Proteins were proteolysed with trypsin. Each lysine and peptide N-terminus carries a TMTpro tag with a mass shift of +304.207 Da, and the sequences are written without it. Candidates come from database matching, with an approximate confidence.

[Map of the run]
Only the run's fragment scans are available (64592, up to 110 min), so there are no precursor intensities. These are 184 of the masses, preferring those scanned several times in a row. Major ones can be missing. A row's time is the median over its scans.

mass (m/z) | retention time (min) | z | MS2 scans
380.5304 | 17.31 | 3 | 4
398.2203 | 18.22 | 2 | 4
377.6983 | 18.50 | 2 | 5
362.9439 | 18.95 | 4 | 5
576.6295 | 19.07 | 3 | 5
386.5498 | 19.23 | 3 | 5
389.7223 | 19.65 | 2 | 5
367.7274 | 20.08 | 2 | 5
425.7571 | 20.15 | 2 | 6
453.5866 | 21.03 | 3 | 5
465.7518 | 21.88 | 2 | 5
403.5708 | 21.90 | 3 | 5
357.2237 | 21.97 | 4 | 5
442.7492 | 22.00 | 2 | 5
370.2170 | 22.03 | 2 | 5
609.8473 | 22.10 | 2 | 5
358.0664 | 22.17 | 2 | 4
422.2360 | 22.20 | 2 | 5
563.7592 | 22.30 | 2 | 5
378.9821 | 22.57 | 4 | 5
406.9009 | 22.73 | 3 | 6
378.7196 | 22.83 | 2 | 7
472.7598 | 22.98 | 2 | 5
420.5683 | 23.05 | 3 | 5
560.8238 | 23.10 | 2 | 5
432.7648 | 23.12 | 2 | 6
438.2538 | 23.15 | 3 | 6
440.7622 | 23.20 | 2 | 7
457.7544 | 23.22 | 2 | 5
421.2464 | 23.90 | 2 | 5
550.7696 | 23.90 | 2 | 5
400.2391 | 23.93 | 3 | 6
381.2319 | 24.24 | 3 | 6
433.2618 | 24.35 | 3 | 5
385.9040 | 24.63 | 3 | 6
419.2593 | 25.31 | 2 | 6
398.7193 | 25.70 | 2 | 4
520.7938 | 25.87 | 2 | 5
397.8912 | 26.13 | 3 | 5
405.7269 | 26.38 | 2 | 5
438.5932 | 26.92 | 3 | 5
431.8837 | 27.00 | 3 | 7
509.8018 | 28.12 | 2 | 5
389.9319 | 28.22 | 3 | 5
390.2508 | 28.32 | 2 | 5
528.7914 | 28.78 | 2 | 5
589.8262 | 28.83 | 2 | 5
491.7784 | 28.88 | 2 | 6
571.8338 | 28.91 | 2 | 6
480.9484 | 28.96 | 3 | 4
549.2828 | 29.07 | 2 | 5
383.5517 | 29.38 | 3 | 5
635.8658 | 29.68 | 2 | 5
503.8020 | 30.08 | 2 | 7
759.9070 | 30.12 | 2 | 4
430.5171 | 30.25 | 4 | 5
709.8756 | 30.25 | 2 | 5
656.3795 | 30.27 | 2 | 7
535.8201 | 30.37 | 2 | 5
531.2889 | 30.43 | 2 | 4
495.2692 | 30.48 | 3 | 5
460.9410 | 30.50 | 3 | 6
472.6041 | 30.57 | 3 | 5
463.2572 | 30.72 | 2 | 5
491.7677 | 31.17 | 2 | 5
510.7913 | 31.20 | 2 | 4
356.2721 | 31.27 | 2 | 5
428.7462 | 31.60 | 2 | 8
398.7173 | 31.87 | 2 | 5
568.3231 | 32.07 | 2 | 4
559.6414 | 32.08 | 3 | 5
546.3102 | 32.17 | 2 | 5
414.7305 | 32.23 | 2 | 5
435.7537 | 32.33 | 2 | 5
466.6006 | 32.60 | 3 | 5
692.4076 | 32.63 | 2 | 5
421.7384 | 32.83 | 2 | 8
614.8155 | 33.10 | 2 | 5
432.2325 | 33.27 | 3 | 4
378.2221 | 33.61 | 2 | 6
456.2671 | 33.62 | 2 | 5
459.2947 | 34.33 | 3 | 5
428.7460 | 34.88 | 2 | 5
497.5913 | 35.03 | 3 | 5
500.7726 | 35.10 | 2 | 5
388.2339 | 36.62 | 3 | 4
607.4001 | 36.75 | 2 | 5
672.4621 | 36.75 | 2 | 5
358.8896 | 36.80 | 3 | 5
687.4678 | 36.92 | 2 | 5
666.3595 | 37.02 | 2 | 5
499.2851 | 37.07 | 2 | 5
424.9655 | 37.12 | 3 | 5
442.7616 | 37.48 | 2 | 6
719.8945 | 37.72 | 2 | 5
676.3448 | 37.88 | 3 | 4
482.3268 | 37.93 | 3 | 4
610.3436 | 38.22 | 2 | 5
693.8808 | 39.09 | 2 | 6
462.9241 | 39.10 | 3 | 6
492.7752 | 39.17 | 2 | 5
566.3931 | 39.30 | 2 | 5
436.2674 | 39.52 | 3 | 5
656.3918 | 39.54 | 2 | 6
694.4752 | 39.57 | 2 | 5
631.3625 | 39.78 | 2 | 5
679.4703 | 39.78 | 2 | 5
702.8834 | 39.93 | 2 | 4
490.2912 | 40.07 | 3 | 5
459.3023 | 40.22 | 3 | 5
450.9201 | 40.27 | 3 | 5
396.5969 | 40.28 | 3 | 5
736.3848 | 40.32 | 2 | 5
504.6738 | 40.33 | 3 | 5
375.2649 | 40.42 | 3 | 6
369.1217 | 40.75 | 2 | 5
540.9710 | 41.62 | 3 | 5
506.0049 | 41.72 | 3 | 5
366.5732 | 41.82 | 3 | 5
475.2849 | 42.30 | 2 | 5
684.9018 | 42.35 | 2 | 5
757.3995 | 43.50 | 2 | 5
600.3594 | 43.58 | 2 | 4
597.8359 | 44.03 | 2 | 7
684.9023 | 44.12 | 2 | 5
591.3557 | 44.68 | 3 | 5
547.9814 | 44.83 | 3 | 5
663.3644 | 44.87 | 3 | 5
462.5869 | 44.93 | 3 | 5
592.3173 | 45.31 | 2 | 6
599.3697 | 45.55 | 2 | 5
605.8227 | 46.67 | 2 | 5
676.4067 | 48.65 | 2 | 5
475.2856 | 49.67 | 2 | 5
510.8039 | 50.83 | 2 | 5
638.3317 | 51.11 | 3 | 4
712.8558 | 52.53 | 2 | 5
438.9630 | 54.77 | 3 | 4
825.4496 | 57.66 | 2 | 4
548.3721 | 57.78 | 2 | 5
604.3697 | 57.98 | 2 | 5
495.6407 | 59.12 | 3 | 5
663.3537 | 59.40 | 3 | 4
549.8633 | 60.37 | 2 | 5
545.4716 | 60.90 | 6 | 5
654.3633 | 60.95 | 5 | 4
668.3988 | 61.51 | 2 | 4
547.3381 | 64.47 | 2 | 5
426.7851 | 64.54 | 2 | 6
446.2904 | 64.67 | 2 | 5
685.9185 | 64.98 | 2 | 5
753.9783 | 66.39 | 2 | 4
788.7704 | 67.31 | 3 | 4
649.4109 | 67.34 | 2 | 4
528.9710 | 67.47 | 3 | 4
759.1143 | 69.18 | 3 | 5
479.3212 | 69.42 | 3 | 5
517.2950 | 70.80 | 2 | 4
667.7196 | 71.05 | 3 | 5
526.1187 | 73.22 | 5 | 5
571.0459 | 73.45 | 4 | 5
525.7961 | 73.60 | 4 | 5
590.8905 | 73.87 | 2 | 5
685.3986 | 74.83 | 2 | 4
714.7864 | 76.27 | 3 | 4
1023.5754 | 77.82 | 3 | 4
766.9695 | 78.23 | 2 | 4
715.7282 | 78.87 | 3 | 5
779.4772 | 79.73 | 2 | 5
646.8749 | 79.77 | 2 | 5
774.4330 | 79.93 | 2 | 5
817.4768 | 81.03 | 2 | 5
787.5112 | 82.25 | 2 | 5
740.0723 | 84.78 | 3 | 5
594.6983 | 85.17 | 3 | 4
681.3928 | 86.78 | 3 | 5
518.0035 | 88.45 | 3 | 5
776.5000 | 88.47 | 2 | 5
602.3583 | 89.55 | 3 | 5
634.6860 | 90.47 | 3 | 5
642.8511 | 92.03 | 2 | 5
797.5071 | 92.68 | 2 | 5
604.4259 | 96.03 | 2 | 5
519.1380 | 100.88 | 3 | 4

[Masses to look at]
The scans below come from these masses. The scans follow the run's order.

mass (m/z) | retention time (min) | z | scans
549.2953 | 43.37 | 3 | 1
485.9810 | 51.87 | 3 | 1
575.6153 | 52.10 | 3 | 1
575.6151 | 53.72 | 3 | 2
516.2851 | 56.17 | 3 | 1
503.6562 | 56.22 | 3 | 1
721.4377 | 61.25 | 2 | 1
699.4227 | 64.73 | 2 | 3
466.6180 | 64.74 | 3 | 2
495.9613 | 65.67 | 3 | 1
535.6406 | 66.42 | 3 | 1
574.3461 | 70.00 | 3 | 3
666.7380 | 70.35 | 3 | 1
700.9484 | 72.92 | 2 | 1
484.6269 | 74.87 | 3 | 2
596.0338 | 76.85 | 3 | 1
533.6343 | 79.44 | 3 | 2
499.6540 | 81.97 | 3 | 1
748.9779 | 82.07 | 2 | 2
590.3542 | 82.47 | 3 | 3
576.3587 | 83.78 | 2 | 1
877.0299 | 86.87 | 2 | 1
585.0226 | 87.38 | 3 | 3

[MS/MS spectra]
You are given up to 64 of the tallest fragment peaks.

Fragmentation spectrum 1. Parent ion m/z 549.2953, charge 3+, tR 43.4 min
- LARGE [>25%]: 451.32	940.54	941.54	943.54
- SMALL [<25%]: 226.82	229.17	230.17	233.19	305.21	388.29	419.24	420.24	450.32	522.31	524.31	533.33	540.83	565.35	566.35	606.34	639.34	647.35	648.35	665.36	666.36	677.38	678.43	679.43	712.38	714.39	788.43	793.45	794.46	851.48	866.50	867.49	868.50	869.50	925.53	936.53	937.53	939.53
Interpreted peaks: 451.32 is y1 | 305.21 is intact tag | 677.38 is b4 | 606.34 is b3
Peptide matches:
1) ATEAMSADNK (prob. 85%)

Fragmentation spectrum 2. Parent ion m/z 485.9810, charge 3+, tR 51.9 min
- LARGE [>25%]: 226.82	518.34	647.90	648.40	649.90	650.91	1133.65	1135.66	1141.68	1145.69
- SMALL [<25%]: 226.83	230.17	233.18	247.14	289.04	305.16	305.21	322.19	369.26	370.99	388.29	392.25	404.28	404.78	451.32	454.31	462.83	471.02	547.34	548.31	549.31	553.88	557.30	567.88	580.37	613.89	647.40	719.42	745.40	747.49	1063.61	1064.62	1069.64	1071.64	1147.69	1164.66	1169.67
Interpreted peaks: 518.34 is b4^2 | 454.31 is b3^2 | 567.88 is b5^2 | 719.42 is y6 | 404.78 is b2^2 | 305.16 is y2-NH3 | 549.31 is y4 | 305.21 is intact tag | 322.19 is y2 | 369.26 is b1^2
Peptide matches:
1) KAVQVFR (prob. 90%)

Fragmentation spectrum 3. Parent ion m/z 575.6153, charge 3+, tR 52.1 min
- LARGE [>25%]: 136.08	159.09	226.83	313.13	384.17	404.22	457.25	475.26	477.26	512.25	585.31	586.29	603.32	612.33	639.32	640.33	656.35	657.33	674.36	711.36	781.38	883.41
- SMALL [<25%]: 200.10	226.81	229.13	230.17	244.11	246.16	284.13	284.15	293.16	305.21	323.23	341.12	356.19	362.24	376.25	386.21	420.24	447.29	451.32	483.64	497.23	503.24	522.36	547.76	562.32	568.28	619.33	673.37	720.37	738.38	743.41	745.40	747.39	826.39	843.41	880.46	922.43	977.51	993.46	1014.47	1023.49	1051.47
Interpreted peaks: none
Peptide matches: none found

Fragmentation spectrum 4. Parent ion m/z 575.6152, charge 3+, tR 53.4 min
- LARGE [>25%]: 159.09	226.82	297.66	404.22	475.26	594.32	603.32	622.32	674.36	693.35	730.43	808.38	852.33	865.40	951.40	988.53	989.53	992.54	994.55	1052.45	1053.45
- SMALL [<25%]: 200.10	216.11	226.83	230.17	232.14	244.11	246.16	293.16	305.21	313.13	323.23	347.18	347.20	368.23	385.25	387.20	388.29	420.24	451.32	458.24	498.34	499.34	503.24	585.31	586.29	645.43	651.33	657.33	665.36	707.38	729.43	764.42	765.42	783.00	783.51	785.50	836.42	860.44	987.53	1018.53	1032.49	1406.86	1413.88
Interpreted peaks: 674.36 is y7 | 865.40 is b6 | 159.09 is imm(W) | 622.32 is b3 | 475.26 is y5 | 603.32 is y6 | 404.22 is y4 | 808.38 is b5 | 693.35 is b4 | 594.32 is a3 | 586.29 is y6-NH3 | 305.21 is intact tag | 665.36 is a4 | 860.44 is y8 | 657.33 is y7-NH3 | 293.16 is y6-H2O^2 | 585.31 is y6-H2O | 216.11 is GW-CO internal | 200.10 is AQ internal | 387.20 is y4-NH3 | 458.24 is y5-NH3 | 1032.49 is y10 | 347.20 is y3 | 246.16 is y2 | 244.11 is GW internal
Peptide matches:
1) D[-18.0106]GYADGWAQAGTAR (prob. 55%)

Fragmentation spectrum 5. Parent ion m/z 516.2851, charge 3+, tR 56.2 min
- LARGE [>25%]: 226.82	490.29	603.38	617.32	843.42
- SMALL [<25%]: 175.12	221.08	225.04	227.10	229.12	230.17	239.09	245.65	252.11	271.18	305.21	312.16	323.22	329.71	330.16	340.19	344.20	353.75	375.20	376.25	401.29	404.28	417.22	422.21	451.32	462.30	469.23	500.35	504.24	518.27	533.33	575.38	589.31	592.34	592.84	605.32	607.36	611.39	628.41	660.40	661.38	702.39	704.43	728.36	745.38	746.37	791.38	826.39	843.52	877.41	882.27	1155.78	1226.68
Interpreted peaks: 490.29 is b2 | 843.42 is y7 | 603.38 is b3 | 617.32 is y5 | 175.12 is y1 | 575.38 is a3 | 746.37 is y6 | 376.25 is b1 | 504.24 is y4 | 422.21 is y7^2 | 227.10 is PE internal | 305.21 is intact tag | 704.43 is b4 | 375.20 is y3 | 462.30 is a2 | 469.23 is PELE internal | 340.19 is PEL internal | 728.36 is y6-H2O | 826.39 is y7-NH3
Peptide matches:
1) ANLTPELEAER (prob. 99%)

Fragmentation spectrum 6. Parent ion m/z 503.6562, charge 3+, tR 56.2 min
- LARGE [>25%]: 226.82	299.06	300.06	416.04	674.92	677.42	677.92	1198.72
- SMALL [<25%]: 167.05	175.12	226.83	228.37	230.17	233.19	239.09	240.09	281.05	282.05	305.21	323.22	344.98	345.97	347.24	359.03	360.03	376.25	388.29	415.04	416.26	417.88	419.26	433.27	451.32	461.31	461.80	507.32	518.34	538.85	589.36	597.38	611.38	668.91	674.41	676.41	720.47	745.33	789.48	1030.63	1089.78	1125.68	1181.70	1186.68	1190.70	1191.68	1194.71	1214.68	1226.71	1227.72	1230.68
Interpreted peaks: 518.34 is b4^2 | 175.12 is y1 | 461.80 is b3^2 | 305.21 is intact tag | 611.38 is b5^2 | 433.27 is b1 | 538.85 is y6^2
Peptide matches:
1) QGKIWIR (prob. 70%)

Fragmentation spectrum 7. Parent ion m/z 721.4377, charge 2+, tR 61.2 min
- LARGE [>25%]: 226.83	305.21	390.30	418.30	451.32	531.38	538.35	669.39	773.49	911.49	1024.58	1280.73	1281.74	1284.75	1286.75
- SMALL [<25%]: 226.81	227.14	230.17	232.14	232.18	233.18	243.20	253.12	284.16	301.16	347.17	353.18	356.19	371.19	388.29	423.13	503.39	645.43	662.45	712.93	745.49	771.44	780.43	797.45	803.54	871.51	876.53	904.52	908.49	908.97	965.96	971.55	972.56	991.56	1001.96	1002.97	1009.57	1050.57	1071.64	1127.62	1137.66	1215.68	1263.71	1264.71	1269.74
Interpreted peaks: 418.30 is b1 | 911.49 is y5 | 451.32 is y1 | 531.38 is b2 | 1024.58 is y6 | 390.30 is a1 | 773.49 is b4 | 305.21 is intact tag | 538.35 is y2 | 669.39 is y3 | 904.52 is b5 | 797.45 is y4 | 645.43 is b3 | 991.56 is b6 | 712.93 is p-NH3^2 | 876.53 is a5 | 356.19 is INQ internal | 503.39 is a2
Peptide matches:
1) LINQMSK (prob. 99%)

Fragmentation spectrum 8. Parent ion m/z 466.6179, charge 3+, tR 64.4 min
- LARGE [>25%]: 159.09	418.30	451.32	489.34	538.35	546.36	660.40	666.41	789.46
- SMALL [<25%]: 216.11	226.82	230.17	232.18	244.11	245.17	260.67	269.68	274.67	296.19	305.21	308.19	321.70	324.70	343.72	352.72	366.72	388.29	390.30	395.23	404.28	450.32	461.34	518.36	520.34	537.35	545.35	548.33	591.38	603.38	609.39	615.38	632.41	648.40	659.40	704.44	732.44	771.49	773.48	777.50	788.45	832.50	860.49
Interpreted peaks: 546.36 is b3 | 538.35 is y2 | 451.32 is y1 | 159.09 is imm(W) | 418.30 is b1 | 789.46 is b5 | 489.34 is b2 | 666.41 is y4 | 704.44 is a4 | 609.39 is y3 | 390.30 is a1 | 305.21 is intact tag | 269.68 is y2^2 | 732.44 is b4 | 260.67 is y2-H2O^2 | 648.40 is y4-H2O | 520.34 is y2-H2O | 324.70 is y4-H2O^2 | 244.11 is GW internal | 216.11 is GW-CO internal | 518.36 is a3 | 461.34 is a2 | 860.49 is b6 | 296.19 is y3-H2O^2 | 591.38 is y3-H2O | 832.50 is a6
Peptide matches:
1) LAGWGASK (prob. 99%)

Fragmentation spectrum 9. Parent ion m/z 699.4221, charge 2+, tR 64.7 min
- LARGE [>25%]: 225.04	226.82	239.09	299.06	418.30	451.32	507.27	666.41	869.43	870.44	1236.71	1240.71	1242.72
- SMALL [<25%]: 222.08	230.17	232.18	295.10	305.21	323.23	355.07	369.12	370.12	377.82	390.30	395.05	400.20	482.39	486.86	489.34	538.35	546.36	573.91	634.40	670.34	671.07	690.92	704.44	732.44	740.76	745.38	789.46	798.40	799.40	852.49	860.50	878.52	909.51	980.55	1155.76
Same neutral mass as scan 8, in a different charge state and at about the same time. Recurring here: that scan's b2, b3, b4, b5, b6, y1, y2 and y4.
Interpreted peaks: 451.32 is y1 | 418.30 is b1 | 666.41 is y4 | 305.21 is intact tag | 538.35 is y2 | 489.34 is b2 | 390.30 is a1 | 980.55 is y7 | 909.51 is y6 | 860.50 is b6 | 704.44 is a4 | 732.44 is b4 | 789.46 is b5 | 852.49 is y5 | 546.36 is b3
Peptide matches:
1) LAGWGASK (prob. 99%)

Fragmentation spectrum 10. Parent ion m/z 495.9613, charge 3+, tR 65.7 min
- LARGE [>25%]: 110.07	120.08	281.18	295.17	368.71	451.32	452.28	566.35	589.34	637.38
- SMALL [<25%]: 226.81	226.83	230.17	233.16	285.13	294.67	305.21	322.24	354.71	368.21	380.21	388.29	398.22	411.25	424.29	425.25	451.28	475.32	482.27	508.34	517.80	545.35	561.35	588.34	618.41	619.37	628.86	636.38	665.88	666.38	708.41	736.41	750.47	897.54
Interpreted peaks: 452.28 is b1 | 589.34 is b2 | 295.17 is b2^2 | 637.38 is y3 | 120.08 is imm(F) | 110.07 is imm(H) | 451.32 is y1 | 368.71 is b3^2 | 566.35 is y2 | 750.47 is y4 | 561.35 is a2 | 424.29 is a1 | 736.41 is b3 | 305.21 is intact tag | 708.41 is a3 | 897.54 is y5 | 285.13 is HF internal | 425.25 is b4^2 | 517.80 is y6^2 | 619.37 is y3-H2O | 398.22 is HFI internal
Peptide matches:
1) FHFIADK (prob. 99%)

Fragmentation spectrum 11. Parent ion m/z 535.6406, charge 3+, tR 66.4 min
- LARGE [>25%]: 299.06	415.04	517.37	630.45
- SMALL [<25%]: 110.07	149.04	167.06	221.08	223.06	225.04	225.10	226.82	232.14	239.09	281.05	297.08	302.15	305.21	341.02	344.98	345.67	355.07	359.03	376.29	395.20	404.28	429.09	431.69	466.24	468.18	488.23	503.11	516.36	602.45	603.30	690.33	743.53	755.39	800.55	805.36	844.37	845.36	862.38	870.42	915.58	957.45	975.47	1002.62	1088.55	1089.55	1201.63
Interpreted peaks: 517.37 is b2 | 630.45 is b3 | 404.28 is b1 | 466.24 is y4 | 862.38 is y8 | 690.33 is y6 | 110.07 is imm(H) | 975.47 is y9 | 302.15 is y5^2 | 395.20 is y3 | 603.30 is y5 | 345.67 is y6^2 | 376.29 is a1 | 805.36 is y7 | 743.53 is b4 | 915.58 is b6 | 431.69 is y8^2 | 305.21 is intact tag | 225.10 is SH internal | 488.23 is y9^2 | 1201.63 is y11 | 1002.62 is b7 | 232.14 is y2 | 1089.55 is y10 iso1 | 844.37 is y8-H2O | 1088.55 is y10 | 602.45 is a3 | 800.55 is b5 | 957.45 is y9-H2O
Peptide matches:
1) VLLLGDSHAYGR (prob. 99%)

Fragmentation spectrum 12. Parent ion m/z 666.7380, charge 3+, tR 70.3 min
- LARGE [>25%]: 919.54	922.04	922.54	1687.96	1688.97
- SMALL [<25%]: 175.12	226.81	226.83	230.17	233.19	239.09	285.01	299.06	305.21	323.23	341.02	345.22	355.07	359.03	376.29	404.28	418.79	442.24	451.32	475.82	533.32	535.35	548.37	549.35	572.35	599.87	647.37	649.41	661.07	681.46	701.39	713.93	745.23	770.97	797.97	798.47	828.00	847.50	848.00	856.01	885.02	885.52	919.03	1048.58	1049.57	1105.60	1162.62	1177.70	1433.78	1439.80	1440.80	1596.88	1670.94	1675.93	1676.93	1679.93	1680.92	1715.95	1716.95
Interpreted peaks: 572.35 is y5 | 404.28 is b1 | 713.93 is b8^2 | 1162.62 is y11 | 175.12 is y1 | 798.47 is y12^2 iso1 | 797.97 is y12^2 | 649.41 is b7^2 | 599.87 is b6^2 | 661.07 is p-NH3^3 | 376.29 is a1 | 305.21 is intact tag | 549.35 is b5^2 | 701.39 is y6 | 856.01 is b11^2 | 418.79 is b2^2 | 442.24 is y4-NH3 | 1105.60 is y10 | 1048.58 is y9 | 345.22 is y3 | 475.82 is b4^2 | 847.50 is b11-NH3^2
Peptide matches:
1) VKGGFTVELNGIR (prob. 99%)

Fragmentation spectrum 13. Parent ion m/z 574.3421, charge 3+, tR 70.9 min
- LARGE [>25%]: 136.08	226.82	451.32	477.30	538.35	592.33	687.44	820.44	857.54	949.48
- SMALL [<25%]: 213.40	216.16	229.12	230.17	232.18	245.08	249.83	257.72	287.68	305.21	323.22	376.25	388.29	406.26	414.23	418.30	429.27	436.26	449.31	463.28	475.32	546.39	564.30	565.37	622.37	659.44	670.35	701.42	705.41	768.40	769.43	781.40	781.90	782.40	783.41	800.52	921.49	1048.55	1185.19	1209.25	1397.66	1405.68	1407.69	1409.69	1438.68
Interpreted peaks: 687.44 is b4 | 136.08 is imm(Y) | 538.35 is y2 | 477.30 is b2 | 857.54 is b6 | 451.32 is y1 | 701.42 is y3 | 921.49 is y5 | 800.52 is b5 | 305.21 is intact tag | 406.26 is b1 | 659.44 is a4 | 449.31 is a2
Peptide matches:
1) TAPLIGYYSK (prob. 99%)

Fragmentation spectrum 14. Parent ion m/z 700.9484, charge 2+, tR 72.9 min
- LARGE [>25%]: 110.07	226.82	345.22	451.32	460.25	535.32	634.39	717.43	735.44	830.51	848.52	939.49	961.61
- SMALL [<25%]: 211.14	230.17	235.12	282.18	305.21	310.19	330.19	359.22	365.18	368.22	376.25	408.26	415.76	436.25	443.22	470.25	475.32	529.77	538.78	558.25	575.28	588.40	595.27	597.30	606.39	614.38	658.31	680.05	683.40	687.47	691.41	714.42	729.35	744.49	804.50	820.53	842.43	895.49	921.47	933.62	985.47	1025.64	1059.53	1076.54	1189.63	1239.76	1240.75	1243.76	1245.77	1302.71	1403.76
Interpreted peaks: 305.21 is intact tag | 376.25 is b1 | 475.32 is b2 | 588.40 is b3 | 1025.64 is y9 | 714.42 is y6 | 687.47 is b4 | 744.49 is b5
Peptide matches:
1) AVLVGIQLQR (prob. 90%)

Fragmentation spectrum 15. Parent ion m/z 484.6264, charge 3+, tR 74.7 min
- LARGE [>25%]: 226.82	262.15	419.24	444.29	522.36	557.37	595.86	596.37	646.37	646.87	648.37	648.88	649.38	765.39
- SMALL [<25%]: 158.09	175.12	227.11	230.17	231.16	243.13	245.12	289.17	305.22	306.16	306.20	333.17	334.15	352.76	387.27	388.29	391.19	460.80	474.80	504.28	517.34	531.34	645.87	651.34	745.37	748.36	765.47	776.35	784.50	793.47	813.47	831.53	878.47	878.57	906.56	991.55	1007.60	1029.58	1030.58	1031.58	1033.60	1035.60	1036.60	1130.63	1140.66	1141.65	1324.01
Interpreted peaks: 262.15 is y2 | 596.37 is b7^2 iso1 | 557.37 is b2-NH3 | 765.39 is y6 | 595.86 is b7^2 | 391.19 is y3 | 175.12 is y1 | 651.34 is y5 | 504.28 is y4 | 878.47 is y7 | 991.55 is y8 | 531.34 is b6^2 | 474.80 is b5^2 | 158.09 is y1-NH3 | 245.12 is y2-NH3 | 231.16 is b1^2 | 748.36 is y6-NH3 | 784.50 is b4-NH3
Peptide matches:
1) RLLNFLESR (prob. 99%)

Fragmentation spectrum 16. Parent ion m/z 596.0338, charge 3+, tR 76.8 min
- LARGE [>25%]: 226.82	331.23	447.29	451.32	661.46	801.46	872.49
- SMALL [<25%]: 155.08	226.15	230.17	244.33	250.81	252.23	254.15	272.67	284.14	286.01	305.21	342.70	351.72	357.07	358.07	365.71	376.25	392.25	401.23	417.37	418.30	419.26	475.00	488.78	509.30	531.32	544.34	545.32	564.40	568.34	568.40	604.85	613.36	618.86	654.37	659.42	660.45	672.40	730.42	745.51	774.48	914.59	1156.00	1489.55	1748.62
Interpreted peaks: 661.46 is y3 | 447.29 is b2 | 451.32 is y1 | 872.49 is b6 | 331.23 is y3^2 | 801.46 is b5 | 730.42 is b4 | 155.08 is PG internal | 376.25 is b1 | 564.40 is y2 | 254.15 is PGV internal | 544.34 is b3 | 914.59 is y6 | 305.21 is intact tag | 284.14 is PW internal | 613.36 is y9-NH3^2
Peptide matches:
1) AAPWAAPGVPLK (prob. 99%)

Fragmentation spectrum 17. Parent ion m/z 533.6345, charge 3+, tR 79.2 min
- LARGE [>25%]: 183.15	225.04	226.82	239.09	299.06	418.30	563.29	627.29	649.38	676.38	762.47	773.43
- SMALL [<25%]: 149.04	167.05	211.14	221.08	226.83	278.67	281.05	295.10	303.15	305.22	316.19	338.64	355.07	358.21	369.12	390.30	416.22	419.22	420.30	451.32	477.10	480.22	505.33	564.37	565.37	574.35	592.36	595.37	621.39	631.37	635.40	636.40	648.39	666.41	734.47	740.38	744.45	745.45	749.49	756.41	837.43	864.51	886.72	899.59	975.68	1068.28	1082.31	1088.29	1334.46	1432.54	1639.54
Interpreted peaks: 649.38 is b4 | 563.29 is y5-CH4SO | 773.43 is y7-CH4SO | 627.29 is y5 | 762.47 is b5 | 418.30 is b1 | 676.38 is y6-CH4SO | 740.38 is y6 | 837.43 is y7 | 734.47 is a5 | 592.36 is b3 | 480.22 is y4 | 416.22 is y4-CH4SO | 505.33 is b2 | 631.37 is b4-H2O | 419.22 is y7^2 | 574.35 is b3-H2O | 390.30 is a1 | 621.39 is a4 | 564.37 is a3 | 305.22 is intact tag | 744.45 is b5-H2O | 358.21 is PIF internal
Peptide matches:
1) ISSGLPIFAM[+15.9949]SR (prob. 99%)
Probably mixed in: LFALDAASGK, 3+, precursor 534.32. Ions: 451.32 is y1 | 565.37 is b2 | 595.37 is y3 | 636.40 is b3 | 666.41 is y4 | 749.49 is b4 | 864.51 is b5

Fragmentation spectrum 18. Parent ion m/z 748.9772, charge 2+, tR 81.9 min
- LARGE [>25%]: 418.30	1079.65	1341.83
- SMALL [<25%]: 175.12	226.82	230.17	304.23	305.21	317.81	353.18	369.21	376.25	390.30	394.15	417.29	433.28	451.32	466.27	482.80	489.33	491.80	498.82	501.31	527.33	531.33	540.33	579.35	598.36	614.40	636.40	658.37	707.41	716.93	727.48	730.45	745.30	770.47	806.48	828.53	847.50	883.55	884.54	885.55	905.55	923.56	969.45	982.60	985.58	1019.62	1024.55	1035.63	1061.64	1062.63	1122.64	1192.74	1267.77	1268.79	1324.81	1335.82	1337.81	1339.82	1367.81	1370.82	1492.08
Interpreted peaks: 1079.65 is y11 | 418.30 is b1 | 390.30 is a1 | 540.33 is y11^2 | 305.21 is intact tag | 982.60 is y10 | 1062.63 is y11-NH3 | 1061.64 is y11-H2O | 885.55 is y9 | 175.12 is y1 | 501.31 is y5 | 614.40 is y6 | 466.27 is PPGTI internal | 883.55 is b6 | 770.47 is b5 | 579.35 is PPGTII internal | 491.80 is y10^2 | 727.48 is y7 | 828.53 is y8 | 353.18 is PPGT internal | 369.21 is PGTI internal | 482.80 is y10-H2O^2 | 531.33 is y11-H2O^2
Peptide matches:
1) LPPGTIIGAVVR (prob. 99%)

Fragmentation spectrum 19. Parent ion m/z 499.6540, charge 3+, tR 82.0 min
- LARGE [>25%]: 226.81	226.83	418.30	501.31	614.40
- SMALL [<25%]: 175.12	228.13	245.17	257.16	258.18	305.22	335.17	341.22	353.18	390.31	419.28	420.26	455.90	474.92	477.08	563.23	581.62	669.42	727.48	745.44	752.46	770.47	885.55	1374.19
Same neutral mass as scan 18, at another charge and at about the same time. The peaks in common include that scan's b1, b5, y1, y5, y6, y7 and y9.
Interpreted peaks: 418.30 is b1 | 501.31 is y5 | 614.40 is y6 | 752.46 is b5-H2O | 770.47 is b5 | 390.31 is a1 | 353.18 is PPGT internal | 175.12 is y1 | 669.42 is b4 | 257.16 is y2-NH3 | 885.55 is y9 | 305.22 is intact tag | 228.13 is GAV internal | 727.48 is y7 | 341.22 is IGAV internal
Peptide matches:
1) LPPGTIIGAVVR (prob. 99%)

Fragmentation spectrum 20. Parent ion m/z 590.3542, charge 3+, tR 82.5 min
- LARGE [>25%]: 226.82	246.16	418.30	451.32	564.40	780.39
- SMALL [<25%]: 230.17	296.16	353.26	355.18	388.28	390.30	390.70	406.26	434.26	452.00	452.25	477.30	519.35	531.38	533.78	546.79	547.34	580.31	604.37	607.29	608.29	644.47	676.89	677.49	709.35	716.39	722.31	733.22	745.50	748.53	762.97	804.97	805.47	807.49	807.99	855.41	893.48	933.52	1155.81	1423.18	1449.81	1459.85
Interpreted peaks: 451.32 is y1 | 780.39 is b5 | 564.40 is y2 | 709.35 is b4 | 893.48 is b6 | 677.49 is y3 | 748.53 is y4 | 580.31 is b3 | 716.39 is b5-CH4SO | 452.25 is b1
Peptide matches:
1) M[+15.9949]GAEAIQALLK (prob. 99%)

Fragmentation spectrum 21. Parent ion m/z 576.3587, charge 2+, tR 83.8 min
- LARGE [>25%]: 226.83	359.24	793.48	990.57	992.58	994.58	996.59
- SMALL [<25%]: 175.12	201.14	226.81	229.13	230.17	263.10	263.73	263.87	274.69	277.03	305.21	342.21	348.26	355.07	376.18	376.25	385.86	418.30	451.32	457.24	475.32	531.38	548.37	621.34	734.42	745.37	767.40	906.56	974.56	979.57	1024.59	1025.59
Interpreted peaks: 359.24 is y3 | 793.48 is b4 | 175.12 is y1 | 418.30 is b1 | 531.38 is b2 | 734.42 is y6 | 305.21 is intact tag | 457.24 is y4-NH3 | 906.56 is b5 | 342.21 is y3-NH3 | 376.18 is IFD internal | 621.34 is y5 | 229.13 is y2-NH3
Peptide matches:
1) IIFDLAR (prob. 70%)

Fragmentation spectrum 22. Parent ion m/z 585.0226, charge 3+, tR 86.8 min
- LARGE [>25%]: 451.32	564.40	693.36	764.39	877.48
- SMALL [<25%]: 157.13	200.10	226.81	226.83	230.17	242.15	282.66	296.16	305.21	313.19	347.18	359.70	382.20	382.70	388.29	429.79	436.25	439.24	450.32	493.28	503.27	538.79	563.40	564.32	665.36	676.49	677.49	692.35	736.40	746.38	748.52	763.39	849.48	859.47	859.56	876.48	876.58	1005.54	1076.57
Relative to scan 20, this peptide measures about 15.99 Da lighter. Shared peaks include that scan's y1, y2, y3 and y4. Shifted by that mass: that scan's b1 to 436.25, b3 to 564.32, b4 to 693.36, b5 to 764.39, b6 to 877.48.
Interpreted peaks: 764.39 is b5 | 451.32 is y1 | 693.36 is b4 | 564.40 is y2 | 877.48 is b6 | 677.49 is y3 | 748.52 is y4 | 564.32 is b3 | 242.15 is IQ internal | 313.19 is AIQ internal | 493.28 is b2 | 736.40 is a5 | 876.58 is y5 | 1005.54 is b7 | 1076.57 is b8 | 436.25 is b1 | 849.48 is a6 | 200.10 is QA internal | 859.56 is y5-NH3 | 665.36 is a4 | 305.21 is intact tag | 746.38 is b5-H2O | 859.47 is b6-H2O
Peptide matches:
1) MGAEAIQALLK (prob. 99%)

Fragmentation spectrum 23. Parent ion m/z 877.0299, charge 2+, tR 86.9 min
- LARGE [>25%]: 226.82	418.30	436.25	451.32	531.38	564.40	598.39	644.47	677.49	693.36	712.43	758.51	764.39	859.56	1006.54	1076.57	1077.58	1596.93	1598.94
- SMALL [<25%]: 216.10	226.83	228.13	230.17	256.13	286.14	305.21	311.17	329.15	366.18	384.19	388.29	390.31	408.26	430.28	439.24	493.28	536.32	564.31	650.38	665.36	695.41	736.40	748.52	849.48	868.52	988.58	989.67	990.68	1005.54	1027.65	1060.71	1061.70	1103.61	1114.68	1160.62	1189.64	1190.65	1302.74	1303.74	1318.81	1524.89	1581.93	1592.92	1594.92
The same neutral mass as scan 22, in a different charge state and at about the same time. Recurring here: scan 22's b4, b5, b7, b8, y1, y2, y3 and y4.
Interpreted peaks: 764.39 is b5 | 451.32 is y1 | 693.36 is b4 | 859.56 is y5-NH3 | 436.25 is b1 | 564.40 is y2 | 1006.54 is b7 iso1 | 677.49 is y3 | 1076.57 is b8 | 1005.54 is b7 | 305.21 is intact tag | 748.52 is y4 | 564.31 is b3 | 493.28 is b2 | 736.40 is a5 | 868.52 is p-NH3^2 | 408.26 is a1 | 430.28 is y5-NH3^2 | 536.32 is a3 | 990.68 is y6 iso1 | 665.36 is a4 | 1302.74 is b10 | 989.67 is y6 | 1060.71 is y7 | 329.15 is GAEA internal
Peptide matches:
1) MGAEAIQALLK (prob. 99%)
Probably mixed in: ILINTPASQGGIGDLYNFK, 3+, precursor 877.17. Ions: 531.38 is b2 | 598.39 is y2 | 644.47 is b3 | 712.43 is y3 | 758.51 is b4 | 988.58 is y5 | 1027.65 is b7 | 1103.61 is y6 | 1114.68 is b8 | 1160.62 is y7

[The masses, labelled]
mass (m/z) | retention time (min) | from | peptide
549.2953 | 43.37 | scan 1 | ATEAMSADNK
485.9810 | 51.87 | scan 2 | KAVQVFR
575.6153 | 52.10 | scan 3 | unassigned
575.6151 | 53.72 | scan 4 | D[-18.0106]GYADGWAQAGTAR (uncertain)
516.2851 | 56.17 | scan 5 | ANLTPELEAER
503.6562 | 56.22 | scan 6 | QGKIWIR (uncertain)
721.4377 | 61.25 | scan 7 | LINQMSK
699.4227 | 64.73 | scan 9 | LAGWGASK
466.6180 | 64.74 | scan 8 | LAGWGASK
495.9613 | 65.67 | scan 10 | FHFIADK
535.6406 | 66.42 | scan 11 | VLLLGDSHAYGR
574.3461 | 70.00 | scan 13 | TAPLIGYYSK
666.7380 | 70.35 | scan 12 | VKGGFTVELNGIR
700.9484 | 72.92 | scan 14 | AVLVGIQLQR
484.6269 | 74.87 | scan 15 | RLLNFLESR
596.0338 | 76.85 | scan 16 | AAPWAAPGVPLK
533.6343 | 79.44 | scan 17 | ISSGLPIFAM[+15.9949]SR
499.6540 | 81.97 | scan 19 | LPPGTIIGAVVR
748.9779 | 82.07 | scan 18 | LPPGTIIGAVVR
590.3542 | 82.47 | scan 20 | M[+15.9949]GAEAIQALLK
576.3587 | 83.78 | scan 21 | IIFDLAR (uncertain)
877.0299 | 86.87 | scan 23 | MGAEAIQALLK
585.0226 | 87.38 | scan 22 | MGAEAIQALLK